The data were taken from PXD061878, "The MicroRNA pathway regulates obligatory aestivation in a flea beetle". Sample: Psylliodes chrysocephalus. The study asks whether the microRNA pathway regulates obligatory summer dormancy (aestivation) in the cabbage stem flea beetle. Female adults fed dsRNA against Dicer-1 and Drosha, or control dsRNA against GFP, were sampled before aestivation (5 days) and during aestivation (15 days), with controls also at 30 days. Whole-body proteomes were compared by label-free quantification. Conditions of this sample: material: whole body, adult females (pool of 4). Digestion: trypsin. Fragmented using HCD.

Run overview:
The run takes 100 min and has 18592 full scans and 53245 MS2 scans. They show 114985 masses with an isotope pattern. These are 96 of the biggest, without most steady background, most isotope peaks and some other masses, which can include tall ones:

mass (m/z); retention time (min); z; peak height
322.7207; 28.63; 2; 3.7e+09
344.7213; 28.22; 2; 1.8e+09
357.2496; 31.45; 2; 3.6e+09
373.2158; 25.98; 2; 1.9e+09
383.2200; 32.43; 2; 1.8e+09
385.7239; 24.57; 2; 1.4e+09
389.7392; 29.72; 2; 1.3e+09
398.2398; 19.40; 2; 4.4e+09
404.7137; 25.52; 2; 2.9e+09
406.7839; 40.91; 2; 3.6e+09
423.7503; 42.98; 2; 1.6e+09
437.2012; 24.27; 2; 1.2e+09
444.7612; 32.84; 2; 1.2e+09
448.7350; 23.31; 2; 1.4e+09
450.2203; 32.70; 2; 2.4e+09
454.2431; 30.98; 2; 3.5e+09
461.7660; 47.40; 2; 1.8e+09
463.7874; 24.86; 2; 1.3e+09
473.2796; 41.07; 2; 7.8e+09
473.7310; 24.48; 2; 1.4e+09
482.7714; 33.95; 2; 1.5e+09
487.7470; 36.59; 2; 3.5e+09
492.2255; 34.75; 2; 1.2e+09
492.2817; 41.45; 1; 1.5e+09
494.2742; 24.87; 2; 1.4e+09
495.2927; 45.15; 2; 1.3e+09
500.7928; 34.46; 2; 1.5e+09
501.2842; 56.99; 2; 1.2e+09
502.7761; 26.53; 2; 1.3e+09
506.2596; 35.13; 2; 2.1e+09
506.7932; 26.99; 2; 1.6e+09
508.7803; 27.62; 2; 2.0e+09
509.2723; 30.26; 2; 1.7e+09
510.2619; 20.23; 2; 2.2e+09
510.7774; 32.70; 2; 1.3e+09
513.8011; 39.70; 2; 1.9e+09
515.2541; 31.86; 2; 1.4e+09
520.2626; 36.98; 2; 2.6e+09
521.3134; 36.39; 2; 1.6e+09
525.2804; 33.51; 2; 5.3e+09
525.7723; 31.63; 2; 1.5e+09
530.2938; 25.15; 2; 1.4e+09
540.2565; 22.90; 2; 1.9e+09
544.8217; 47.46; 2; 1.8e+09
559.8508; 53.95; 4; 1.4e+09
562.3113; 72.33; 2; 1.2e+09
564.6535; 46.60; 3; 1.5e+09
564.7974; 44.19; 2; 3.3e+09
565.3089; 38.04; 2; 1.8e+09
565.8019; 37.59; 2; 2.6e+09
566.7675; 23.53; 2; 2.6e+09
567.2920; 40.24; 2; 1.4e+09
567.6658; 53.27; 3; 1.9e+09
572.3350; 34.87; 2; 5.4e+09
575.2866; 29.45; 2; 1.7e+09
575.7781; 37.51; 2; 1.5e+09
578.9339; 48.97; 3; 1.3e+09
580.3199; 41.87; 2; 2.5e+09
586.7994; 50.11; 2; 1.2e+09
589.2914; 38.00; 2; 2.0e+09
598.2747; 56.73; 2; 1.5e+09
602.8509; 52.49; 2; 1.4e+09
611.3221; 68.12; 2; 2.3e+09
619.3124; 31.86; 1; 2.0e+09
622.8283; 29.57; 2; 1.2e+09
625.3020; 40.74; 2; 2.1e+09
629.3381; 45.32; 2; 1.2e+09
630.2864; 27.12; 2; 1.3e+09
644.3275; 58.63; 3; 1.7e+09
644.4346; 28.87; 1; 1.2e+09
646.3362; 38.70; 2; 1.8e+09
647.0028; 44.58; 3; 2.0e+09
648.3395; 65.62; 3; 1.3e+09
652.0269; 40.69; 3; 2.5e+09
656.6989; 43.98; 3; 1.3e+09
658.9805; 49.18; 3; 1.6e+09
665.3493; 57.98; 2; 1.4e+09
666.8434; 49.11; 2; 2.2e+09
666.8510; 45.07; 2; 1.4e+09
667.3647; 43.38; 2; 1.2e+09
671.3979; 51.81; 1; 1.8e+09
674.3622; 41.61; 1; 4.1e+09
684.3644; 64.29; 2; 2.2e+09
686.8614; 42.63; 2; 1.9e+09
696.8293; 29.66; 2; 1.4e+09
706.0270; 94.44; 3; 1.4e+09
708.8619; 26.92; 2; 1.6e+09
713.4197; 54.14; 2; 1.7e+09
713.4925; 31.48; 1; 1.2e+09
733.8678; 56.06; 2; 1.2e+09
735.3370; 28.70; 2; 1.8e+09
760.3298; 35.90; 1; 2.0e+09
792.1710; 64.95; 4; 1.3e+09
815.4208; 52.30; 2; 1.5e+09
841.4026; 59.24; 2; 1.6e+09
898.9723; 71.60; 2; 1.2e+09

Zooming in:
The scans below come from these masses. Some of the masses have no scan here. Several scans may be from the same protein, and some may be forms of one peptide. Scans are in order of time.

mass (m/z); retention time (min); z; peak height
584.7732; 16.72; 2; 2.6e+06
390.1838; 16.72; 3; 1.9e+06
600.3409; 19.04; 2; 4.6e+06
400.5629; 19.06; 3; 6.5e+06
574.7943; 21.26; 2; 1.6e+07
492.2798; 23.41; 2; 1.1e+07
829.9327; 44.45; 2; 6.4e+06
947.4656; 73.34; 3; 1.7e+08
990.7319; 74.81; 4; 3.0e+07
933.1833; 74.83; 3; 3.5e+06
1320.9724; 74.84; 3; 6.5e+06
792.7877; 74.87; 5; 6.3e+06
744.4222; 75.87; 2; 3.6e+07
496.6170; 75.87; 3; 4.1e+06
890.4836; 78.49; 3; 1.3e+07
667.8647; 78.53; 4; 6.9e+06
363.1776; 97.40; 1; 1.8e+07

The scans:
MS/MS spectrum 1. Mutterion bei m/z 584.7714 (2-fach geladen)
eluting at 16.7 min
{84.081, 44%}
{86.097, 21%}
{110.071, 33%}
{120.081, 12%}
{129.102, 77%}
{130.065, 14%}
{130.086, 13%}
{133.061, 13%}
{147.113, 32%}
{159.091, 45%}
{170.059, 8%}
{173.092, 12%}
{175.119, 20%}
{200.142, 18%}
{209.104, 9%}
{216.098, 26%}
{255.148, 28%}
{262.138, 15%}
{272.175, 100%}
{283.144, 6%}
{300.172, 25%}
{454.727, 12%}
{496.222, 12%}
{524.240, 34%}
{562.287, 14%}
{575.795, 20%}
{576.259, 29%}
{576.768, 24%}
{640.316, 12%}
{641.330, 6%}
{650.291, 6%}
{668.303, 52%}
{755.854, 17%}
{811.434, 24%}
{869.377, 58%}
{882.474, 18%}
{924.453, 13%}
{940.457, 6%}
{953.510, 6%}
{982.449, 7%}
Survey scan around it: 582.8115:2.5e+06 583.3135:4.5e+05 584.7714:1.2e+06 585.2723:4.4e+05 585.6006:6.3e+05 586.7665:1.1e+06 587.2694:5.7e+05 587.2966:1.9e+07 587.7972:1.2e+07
Peak annotations:
m/z 147.113: y1 +K
m/z 262.138: y2 +D
m/z 668.303: y6
m/z 869.377: y8 +SN
m/z 982.449: y9 +L
m/z 300.172: b2 +WL
m/z 129.102: y1-H2O
m/z 130.086: y1-NH3
m/z 496.222: y4-H2O
m/z 650.291: y6-H2O
m/z 272.175: a2
m/z 576.259: precursor-NH3++
m/z 84.081: imm. K-NH3
m/z 86.097: imm. L/I
m/z 110.071: imm. H
m/z 159.091: imm. W
Best match: WLSNPGHDDK [0.90]

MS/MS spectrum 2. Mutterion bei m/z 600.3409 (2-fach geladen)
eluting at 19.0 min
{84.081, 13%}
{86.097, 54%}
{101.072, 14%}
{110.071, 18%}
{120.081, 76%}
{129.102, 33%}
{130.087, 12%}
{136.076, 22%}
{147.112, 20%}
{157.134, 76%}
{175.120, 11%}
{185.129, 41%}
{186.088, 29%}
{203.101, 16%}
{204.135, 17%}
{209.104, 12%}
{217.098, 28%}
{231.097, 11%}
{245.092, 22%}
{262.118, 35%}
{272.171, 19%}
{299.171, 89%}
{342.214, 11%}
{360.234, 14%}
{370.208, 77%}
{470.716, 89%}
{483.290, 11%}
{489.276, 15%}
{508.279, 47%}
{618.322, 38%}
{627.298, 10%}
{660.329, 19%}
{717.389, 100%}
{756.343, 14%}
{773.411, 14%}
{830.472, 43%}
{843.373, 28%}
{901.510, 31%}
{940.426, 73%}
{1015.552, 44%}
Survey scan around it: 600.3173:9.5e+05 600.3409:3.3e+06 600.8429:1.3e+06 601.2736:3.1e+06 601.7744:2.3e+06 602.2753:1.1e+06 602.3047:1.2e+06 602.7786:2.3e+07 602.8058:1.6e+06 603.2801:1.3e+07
Peak annotations:
m/z 147.112: y1 +K
m/z 360.234: y3 +GR
m/z 489.276: y4 +E
m/z 618.322: y5 +E
m/z 717.389: y6 +V
m/z 830.472: y7 +I
m/z 901.510: y8 +A
m/z 1015.552: y9 +N
m/z 508.279: y9++
m/z 185.129: b2 +AI
m/z 299.171: b3 +N
m/z 370.208: b4 +A
m/z 483.290: b5 +I
m/z 129.102: y1-H2O
m/z 130.087: y1-NH3
m/z 157.134: a2
m/z 342.214: a4
m/z 186.088: internal NA
m/z 84.081: imm. K-NH3
m/z 86.097: imm. L/I
Best match: AINAIVEEGRK [0.99]
Another precursor seems to contribute: FNPSESETYK [z=2] - b2 262.118, y5 627.298, y6 756.343, y7 843.373, y8 940.426

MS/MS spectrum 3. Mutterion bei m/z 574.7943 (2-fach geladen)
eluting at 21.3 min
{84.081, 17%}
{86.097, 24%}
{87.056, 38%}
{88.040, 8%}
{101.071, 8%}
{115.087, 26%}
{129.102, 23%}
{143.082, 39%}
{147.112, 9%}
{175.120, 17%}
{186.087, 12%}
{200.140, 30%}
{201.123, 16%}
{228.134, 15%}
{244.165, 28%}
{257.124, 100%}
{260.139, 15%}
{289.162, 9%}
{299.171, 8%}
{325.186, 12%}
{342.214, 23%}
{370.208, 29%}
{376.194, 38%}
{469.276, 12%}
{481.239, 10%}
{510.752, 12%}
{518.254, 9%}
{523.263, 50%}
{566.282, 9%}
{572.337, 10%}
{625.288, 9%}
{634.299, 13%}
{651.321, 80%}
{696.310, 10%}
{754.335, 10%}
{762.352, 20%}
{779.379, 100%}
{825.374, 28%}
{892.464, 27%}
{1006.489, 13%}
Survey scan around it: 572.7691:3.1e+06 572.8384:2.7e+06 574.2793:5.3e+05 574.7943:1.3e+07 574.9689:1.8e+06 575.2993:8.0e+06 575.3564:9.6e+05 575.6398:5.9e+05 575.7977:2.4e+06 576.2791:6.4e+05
Peak annotations:
m/z 175.120: y1 +R
m/z 289.162: y2 +N
m/z 376.194: y3 +S
m/z 523.263: y4 +F
m/z 651.321: y5 +Q
m/z 779.379: y6 +Q
m/z 892.464: y7 +L
m/z 143.082: b2 +AA
m/z 257.124: b3 +N
m/z 370.208: b4 +L
m/z 634.299: y5-NH3
m/z 762.352: y6-NH3
m/z 481.239: b5-NH3
m/z 115.087: a2
m/z 342.214: a4
m/z 566.282: precursor-NH3++
m/z 186.087: internal AN
m/z 200.140: internal NL-CO
m/z 228.134: internal NL
m/z 299.171: internal ANL
m/z 86.097: imm. L/I
m/z 87.056: imm. N
m/z 101.071: imm. Q
Best match: AANLQQFSNR [0.99]

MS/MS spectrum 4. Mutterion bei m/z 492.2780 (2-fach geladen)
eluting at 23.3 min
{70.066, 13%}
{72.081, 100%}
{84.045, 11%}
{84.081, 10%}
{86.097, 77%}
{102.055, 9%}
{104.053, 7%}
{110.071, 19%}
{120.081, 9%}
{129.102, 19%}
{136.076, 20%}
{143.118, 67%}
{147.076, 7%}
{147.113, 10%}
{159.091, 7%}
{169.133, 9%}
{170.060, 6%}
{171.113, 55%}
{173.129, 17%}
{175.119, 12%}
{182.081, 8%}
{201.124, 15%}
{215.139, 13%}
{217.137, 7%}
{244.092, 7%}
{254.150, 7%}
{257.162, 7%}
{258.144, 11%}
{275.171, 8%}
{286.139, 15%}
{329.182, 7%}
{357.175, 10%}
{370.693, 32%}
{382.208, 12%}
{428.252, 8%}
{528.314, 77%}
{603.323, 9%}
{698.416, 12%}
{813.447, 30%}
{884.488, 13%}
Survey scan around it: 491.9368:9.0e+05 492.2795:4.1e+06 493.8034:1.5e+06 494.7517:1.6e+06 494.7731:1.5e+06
Peak annotations:
m/z 147.113: y1 +K
m/z 275.171: y2 +Q
m/z 528.314: y5 +PGV
m/z 698.416: y7 +GL
m/z 813.447: y8 +D
m/z 884.488: y9 +A
m/z 171.113: b2 +VA
m/z 286.139: b3 +D
m/z 129.102: y1-H2O
m/z 257.162: y2-H2O
m/z 143.118: a2
m/z 258.144: a3
m/z 244.092: internal ADG
m/z 254.150: internal PGV
m/z 357.175: internal ADGL
m/z 382.208: internal PGVQ
m/z 70.066: imm. P
m/z 72.081: imm. V
m/z 84.045: imm. Q-NH3
m/z 84.081: imm. K-NH3
m/z 86.097: imm. L/I
Best match: VADGLPGVQK [0.99]

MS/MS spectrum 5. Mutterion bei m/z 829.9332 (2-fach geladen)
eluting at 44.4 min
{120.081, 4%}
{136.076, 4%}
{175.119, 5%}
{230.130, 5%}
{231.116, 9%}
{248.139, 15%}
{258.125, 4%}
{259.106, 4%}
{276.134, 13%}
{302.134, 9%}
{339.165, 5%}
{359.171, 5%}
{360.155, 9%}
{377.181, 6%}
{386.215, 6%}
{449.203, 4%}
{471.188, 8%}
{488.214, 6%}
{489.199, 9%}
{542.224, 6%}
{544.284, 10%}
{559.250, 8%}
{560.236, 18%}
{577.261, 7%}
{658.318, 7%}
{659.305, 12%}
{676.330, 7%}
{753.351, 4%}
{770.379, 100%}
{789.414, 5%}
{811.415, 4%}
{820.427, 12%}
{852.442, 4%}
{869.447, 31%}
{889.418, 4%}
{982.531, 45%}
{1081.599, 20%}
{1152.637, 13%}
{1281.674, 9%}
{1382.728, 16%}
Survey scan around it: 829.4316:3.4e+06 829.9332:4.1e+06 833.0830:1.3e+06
Peak annotations:
m/z 175.119: y1 +R
m/z 386.215: y3 +PN
m/z 544.284: y5 +GT
m/z 770.379: y7 +PE
m/z 869.447: y8 +V
m/z 982.531: y9 +L
m/z 1081.599: y10 +V
m/z 1152.637: y11 +A
m/z 1281.674: y12 +E
m/z 1382.728: y13 +T
m/z 276.134: b2 +QF
m/z 377.181: b3 +T
m/z 577.261: b5 +EA
m/z 676.330: b6 +V
m/z 789.414: b7 +L
m/z 753.351: y7-NH3
m/z 258.125: b2-H2O
m/z 259.106: b2-NH3
m/z 359.171: b3-H2O
m/z 360.155: b3-NH3
m/z 488.214: b4-H2O
m/z 489.199: b4-NH3
m/z 559.250: b5-H2O
m/z 560.236: b5-NH3
m/z 658.318: b6-H2O
m/z 659.305: b6-NH3
m/z 248.139: a2
m/z 820.427: precursor-H2O++
m/z 302.134: internal TEA
m/z 449.203: internal FTEA
m/z 120.081: imm. F
Best match: QFTEAVLVPEGTPNR as its M+1 isotope [0.99]

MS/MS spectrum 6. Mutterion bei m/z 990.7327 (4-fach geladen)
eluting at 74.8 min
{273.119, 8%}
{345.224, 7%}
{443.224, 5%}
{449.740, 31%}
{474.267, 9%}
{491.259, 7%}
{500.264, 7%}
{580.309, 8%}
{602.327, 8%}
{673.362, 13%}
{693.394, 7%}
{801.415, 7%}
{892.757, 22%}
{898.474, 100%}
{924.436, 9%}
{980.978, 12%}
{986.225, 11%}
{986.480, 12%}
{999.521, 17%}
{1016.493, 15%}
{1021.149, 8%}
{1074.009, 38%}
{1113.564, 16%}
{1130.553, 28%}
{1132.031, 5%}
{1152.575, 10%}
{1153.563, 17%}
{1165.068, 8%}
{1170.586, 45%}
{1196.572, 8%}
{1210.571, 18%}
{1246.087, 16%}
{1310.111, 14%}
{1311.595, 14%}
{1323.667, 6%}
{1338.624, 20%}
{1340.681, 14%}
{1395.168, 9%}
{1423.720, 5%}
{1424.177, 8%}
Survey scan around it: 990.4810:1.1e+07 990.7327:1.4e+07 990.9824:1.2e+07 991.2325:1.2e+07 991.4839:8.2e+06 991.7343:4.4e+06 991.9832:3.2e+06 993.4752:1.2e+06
Peak annotations:
m/z 345.224: y3 +VAR
m/z 474.267: y4 +E
m/z 602.327: y5 +Q
m/z 673.362: y6 +A
m/z 801.415: y7 +Q
m/z 898.474: y8 +P
m/z 449.740: y8++
m/z 999.521: y9 +T
m/z 500.264: y9++
m/z 1113.564: y10 +N
m/z 1170.586: y11 +G
m/z 1340.681: y13 +GL
m/z 580.309: b5
m/z 693.394: b6 +L
m/z 1196.572: b10
m/z 1311.595: b11 +D
m/z 924.436: b16++
m/z 980.978: b17++ +L
m/z 1016.493: b18++ +A
m/z 1074.009: b19++ +D
m/z 1130.553: b20++ +L
m/z 1210.571: b21++ +C[Carbamidomethyl]
m/z 1246.087: b22++ +A
m/z 1310.111: b23++ +Q
m/z 1338.624: b24++ +G
m/z 892.757: b24+++
m/z 1395.168: b25++ +L
m/z 1021.149: b28+++ +GNT
m/z 491.259: y9-H2O++
m/z 1152.575: y11-H2O
m/z 1153.563: y11-NH3
m/z 1323.667: y13-NH3
m/z 986.225: precursor-NH3++++
m/z 273.119: internal GNT
m/z 986.480: precursor-NH3++++ M+1
Best match: SEILHLC[Carbamidomethyl]DEVDGLTHQLADLC[Carbamidomethyl]AQGLGNTPQAQEVAR as its M+1 isotope [0.99]

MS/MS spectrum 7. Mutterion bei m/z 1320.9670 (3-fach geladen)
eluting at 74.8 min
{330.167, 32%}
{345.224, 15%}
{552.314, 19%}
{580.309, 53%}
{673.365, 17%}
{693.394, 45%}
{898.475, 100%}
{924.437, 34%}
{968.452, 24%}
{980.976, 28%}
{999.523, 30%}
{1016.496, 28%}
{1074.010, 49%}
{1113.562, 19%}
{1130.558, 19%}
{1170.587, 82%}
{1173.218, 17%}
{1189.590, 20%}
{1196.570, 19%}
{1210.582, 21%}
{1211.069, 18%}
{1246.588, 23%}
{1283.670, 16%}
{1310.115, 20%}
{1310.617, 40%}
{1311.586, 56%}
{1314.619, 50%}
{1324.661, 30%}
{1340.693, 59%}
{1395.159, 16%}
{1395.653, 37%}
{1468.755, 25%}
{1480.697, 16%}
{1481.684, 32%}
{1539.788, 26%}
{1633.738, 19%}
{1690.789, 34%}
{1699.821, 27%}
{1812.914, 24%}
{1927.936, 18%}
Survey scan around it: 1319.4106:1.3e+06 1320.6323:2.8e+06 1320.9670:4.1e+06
Peak annotations:
m/z 345.224: y3 +VAR
m/z 673.365: y6 +AQE
m/z 898.475: y8 +PQ
m/z 999.523: y9 +T
m/z 1113.562: y10 +N
m/z 1170.587: y11 +G
m/z 1283.670: y12 +L
m/z 1340.693: y13 +G
m/z 1468.755: y14 +Q
m/z 1539.788: y15 +A
m/z 1699.821: y16 +C[Carbamidomethyl]
m/z 1812.914: y17 +L
m/z 1927.936: y18 +D
m/z 1324.661: y25++
m/z 330.167: b3 +SEI
m/z 580.309: b5 +LH
m/z 693.394: b6 +L
m/z 968.452: b8 +C[Carbamidomethyl]D
m/z 1196.570: b10 +EV
m/z 1311.586: b11 +D
m/z 1481.684: b13 +GL
m/z 924.437: b16++ +THQ
m/z 980.976: b17++ +L
m/z 1016.496: b18++ +A
m/z 1074.010: b19++ +D
m/z 1130.558: b20++ +L
m/z 1210.582: b21++ +C[Carbamidomethyl]
m/z 1310.115: b23++ +AQ
m/z 1395.159: b25++ +GL
m/z 1480.697: b27++ +GN
m/z 552.314: a5
m/z 1314.619: precursor-NH3+++
m/z 1310.617: b23++ M+1
m/z 1395.653: b25++ M+1
Best match: SEILHLC[Carbamidomethyl]DEVDGLTHQLADLC[Carbamidomethyl]AQGLGNTPQAQEVAR as its M+2 isotope [0.90]

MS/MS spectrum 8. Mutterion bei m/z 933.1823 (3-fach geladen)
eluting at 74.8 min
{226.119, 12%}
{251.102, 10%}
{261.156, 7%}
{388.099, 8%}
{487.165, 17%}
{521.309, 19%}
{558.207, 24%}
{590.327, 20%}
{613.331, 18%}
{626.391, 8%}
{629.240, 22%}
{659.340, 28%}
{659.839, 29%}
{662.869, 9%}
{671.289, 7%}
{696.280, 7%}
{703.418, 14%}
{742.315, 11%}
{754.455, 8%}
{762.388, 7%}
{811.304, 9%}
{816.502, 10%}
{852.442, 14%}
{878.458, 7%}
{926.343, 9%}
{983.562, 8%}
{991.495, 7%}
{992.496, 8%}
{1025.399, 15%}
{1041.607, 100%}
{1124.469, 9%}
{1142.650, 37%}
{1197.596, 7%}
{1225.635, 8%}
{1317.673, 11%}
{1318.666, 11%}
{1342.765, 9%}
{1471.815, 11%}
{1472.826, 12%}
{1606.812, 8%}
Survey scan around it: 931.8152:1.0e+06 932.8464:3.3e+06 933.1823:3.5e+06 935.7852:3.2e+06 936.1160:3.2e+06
Peak annotations:
m/z 590.327: y6
m/z 703.418: y7 +I
m/z 816.502: y8 +L
m/z 1041.607: y10 +PQ
m/z 521.309: y10++
m/z 1142.650: y11 +T
m/z 1342.765: y13 +SL
m/z 1471.815: y14 +E
m/z 626.391: b6
m/z 754.455: b7 +Q
m/z 983.562: b10 +SAA
m/z 1225.635: b12 +NQ
m/z 613.331: b12++
m/z 662.869: b13++ +V
m/z 762.388: b15-NH3++
m/z 226.119: internal PQ
m/z 1472.826: y14 M+1
Best match: KLAEALQSAANQVESLTPQLISAGSIR as its M+2 isotope [0.90]

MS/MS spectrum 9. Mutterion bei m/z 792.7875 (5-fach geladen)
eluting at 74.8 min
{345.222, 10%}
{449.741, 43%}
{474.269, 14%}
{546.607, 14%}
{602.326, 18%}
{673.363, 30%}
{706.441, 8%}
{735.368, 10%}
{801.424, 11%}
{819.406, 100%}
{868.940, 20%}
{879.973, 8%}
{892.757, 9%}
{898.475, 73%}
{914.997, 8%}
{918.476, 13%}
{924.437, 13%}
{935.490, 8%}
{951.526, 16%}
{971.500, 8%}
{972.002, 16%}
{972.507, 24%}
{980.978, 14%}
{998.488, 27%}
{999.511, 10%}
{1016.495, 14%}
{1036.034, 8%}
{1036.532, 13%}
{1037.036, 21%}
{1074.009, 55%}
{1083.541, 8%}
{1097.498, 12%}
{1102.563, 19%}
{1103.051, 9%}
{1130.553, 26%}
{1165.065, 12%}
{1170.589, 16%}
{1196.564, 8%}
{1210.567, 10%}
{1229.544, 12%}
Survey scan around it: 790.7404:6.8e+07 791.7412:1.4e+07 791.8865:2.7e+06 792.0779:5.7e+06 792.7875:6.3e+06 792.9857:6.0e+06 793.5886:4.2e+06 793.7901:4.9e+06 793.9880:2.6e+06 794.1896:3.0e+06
Peak annotations:
m/z 345.222: y3 +VAR
m/z 474.269: y4 +E
m/z 602.326: y5 +Q
m/z 673.363: y6 +A
m/z 801.424: y7 +Q
m/z 898.475: y8 +P
m/z 449.741: y8++
m/z 1170.589: y11 +GNT
m/z 1097.498: b9
m/z 1196.564: b10 +V
m/z 924.437: b16++
m/z 980.978: b17++ +L
m/z 1016.495: b18++ +A
m/z 1074.009: b19++ +D
m/z 1130.553: b20++ +L
m/z 1210.567: b21++ +C[Carbamidomethyl]
m/z 892.757: b24+++ +AQG
Best match: SEILHLC[Carbamidomethyl]DEVDGLTHQLADLC[Carbamidomethyl]AQGLGNTPQAQEVAR as its M+1 isotope [0.90]

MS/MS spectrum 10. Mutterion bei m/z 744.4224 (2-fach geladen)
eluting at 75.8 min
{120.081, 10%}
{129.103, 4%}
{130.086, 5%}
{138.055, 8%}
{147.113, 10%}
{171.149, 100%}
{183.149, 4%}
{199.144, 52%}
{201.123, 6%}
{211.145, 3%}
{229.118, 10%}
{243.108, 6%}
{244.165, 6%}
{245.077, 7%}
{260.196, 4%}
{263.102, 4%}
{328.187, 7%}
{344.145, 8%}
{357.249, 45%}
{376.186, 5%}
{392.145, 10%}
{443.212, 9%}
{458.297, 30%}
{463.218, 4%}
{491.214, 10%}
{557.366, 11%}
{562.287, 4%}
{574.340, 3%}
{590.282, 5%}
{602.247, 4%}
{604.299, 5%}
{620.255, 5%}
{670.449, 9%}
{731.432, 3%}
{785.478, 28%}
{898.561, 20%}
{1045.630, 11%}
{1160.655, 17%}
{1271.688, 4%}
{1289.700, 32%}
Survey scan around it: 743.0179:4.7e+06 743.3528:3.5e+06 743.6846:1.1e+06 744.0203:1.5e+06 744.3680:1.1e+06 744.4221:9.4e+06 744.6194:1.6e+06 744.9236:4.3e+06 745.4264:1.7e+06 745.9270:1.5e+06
Peak annotations:
m/z 147.113: y1 +K
m/z 260.196: y2 +L
m/z 357.249: y3 +P
m/z 458.297: y4 +T
m/z 557.366: y5 +V
m/z 670.449: y6 +I
m/z 785.478: y7 +D
m/z 898.561: y8 +I
m/z 1045.630: y9 +F
m/z 1160.655: y10 +D
m/z 1289.700: y11 +E
m/z 199.144: b2 +VV
m/z 328.187: b3 +E
m/z 443.212: b4 +D
m/z 590.282: b5 +F
m/z 129.103: y1-H2O
m/z 130.086: y1-NH3
m/z 1271.688: y11-H2O
m/z 171.149: a2
m/z 562.287: a5
m/z 183.149: internal PL-CO
m/z 201.123: internal VT
m/z 211.145: internal PL
m/z 229.118: internal VE
m/z 245.077: internal ED
m/z 263.102: internal DF
m/z 344.145: internal VED
m/z 376.186: internal DFI
m/z 392.145: internal EDF
m/z 491.214: internal VEDF
m/z 120.081: imm. F
Best match: VVEDFIDIVTPLK [0.99]

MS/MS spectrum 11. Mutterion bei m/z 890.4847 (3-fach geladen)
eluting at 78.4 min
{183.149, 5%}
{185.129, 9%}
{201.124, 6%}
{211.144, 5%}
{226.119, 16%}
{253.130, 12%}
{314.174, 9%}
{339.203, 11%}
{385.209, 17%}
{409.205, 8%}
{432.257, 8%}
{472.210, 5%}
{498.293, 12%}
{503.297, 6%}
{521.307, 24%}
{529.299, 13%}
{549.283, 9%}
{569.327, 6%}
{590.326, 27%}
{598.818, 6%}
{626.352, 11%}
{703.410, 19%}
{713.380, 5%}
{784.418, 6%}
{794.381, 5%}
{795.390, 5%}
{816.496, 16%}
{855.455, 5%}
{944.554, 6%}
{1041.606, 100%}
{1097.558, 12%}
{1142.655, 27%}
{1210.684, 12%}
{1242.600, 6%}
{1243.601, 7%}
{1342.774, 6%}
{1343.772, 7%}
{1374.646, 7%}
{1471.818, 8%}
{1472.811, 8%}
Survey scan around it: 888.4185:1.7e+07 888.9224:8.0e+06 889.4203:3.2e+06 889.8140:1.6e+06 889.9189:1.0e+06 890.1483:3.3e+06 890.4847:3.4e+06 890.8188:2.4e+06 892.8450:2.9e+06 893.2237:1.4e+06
Peak annotations:
m/z 432.257: y4
m/z 503.297: y5 +A
m/z 590.326: y6 +S
m/z 703.410: y7 +I
m/z 816.496: y8 +L
m/z 944.554: y9 +Q
m/z 1041.606: y10 +P
m/z 521.307: y10++
m/z 1142.655: y11 +T
m/z 1342.774: y13 +SL
m/z 1471.818: y14 +E
m/z 185.129: b2 +LA
m/z 314.174: b3 +E
m/z 385.209: b4 +A
m/z 498.293: b5 +L
m/z 626.352: b6 +Q
m/z 713.380: b7 +S
m/z 784.418: b8 +A
m/z 855.455: b9 +A
m/z 1097.558: b11 +NQ
m/z 201.124: internal SL
m/z 226.119: internal PQ
m/z 339.203: internal PQL
m/z 1343.772: y13 M+1
m/z 1472.811: y14 M+1
Best match: LAEALQSAANQVESLTPQLISAGSIR as its M+2 isotope [0.99]

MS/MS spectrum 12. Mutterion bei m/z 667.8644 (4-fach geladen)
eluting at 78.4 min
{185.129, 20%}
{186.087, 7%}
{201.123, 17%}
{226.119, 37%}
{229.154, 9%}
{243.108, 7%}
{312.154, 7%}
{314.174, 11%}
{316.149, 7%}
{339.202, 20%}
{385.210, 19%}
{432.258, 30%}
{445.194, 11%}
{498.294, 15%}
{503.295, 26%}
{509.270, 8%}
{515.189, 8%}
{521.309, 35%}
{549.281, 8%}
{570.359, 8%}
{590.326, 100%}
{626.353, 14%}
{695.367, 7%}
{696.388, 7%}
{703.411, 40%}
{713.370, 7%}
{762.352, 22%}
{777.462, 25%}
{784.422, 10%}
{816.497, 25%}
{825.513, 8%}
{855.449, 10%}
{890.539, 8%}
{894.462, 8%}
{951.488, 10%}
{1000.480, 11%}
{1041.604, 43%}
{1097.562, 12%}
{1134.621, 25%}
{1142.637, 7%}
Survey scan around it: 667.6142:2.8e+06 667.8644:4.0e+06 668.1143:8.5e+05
Peak annotations:
m/z 432.258: y4
m/z 503.295: y5 +A
m/z 590.326: y6 +S
m/z 703.411: y7 +I
m/z 816.497: y8 +L
m/z 1041.604: y10 +PQ
m/z 521.309: y10++
m/z 185.129: b2 +LA
m/z 314.174: b3 +E
m/z 385.210: b4 +A
m/z 498.294: b5 +L
m/z 626.353: b6 +Q
m/z 784.422: b8 +SA
m/z 1097.562: b11 +ANQ
m/z 695.367: b7-H2O
m/z 951.488: b10-H2O
m/z 186.087: internal AN
m/z 201.123: internal SL
m/z 226.119: internal PQ
m/z 243.108: internal NQ
m/z 316.149: internal VES
m/z 339.202: internal PQL
Best match: LAEALQSAANQVESLTPQLISAGSIR as its M+1 isotope [0.99]

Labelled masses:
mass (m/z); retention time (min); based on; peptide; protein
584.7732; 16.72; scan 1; WLSNPGHDDK; Vinculin (A0A9P0G8R2)
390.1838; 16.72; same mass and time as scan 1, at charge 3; WLSNPGHDDK; Vinculin (A0A9P0G8R2)
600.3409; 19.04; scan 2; AINAIVEEGRK; Vinculin (A0A9P0G8R2)
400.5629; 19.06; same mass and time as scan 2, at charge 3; AINAIVEEGRK; Vinculin (A0A9P0G8R2)
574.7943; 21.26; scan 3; AANLQQFSNR; Vinculin (A0A9P0G8R2)
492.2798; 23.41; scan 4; VADGLPGVQK; Vinculin (A0A9P0G8R2)
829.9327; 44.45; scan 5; QFTEAVLVPEGTPNR as its M+1 isotope; Vinculin (A0A9P0G8R2)
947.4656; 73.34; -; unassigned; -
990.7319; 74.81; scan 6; SEILHLC[Carbamidomethyl]DEVDGLTHQLADLC[Carbamidomethyl]AQGLGNTPQAQEVAR as its M+1 isotope; Vinculin (A0A9P0G8R2)
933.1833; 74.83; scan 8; KLAEALQSAANQVESLTPQLISAGSIR as its M+2 isotope; Vinculin (A0A9P0G8R2)
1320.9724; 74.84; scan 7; SEILHLC[Carbamidomethyl]DEVDGLTHQLADLC[Carbamidomethyl]AQGLGNTPQAQEVAR as its M+2 isotope; Vinculin (A0A9P0G8R2)
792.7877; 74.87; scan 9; SEILHLC[Carbamidomethyl]DEVDGLTHQLADLC[Carbamidomethyl]AQGLGNTPQAQEVAR as its M+1 isotope; Vinculin (A0A9P0G8R2)
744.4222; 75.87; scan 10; VVEDFIDIVTPLK; Vinculin (A0A9P0G8R2)
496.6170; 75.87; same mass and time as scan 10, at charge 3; VVEDFIDIVTPLK; Vinculin (A0A9P0G8R2)
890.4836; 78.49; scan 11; LAEALQSAANQVESLTPQLISAGSIR as its M+2 isotope; Vinculin (A0A9P0G8R2)
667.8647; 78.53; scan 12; LAEALQSAANQVESLTPQLISAGSIR as its M+1 isotope; Vinculin (A0A9P0G8R2)
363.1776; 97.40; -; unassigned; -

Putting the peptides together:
- Scans 1, 2, 3, 4, 5, 6, 7, 8, 9, 10, 11 and 12: 9 peptides of Vinculin (PSYICH_LOCUS3225, A0A9P0G8R2). These scans cover residues 395-404, 410-466, 487-514, 522-531 and 549-575 of its 1021 residues.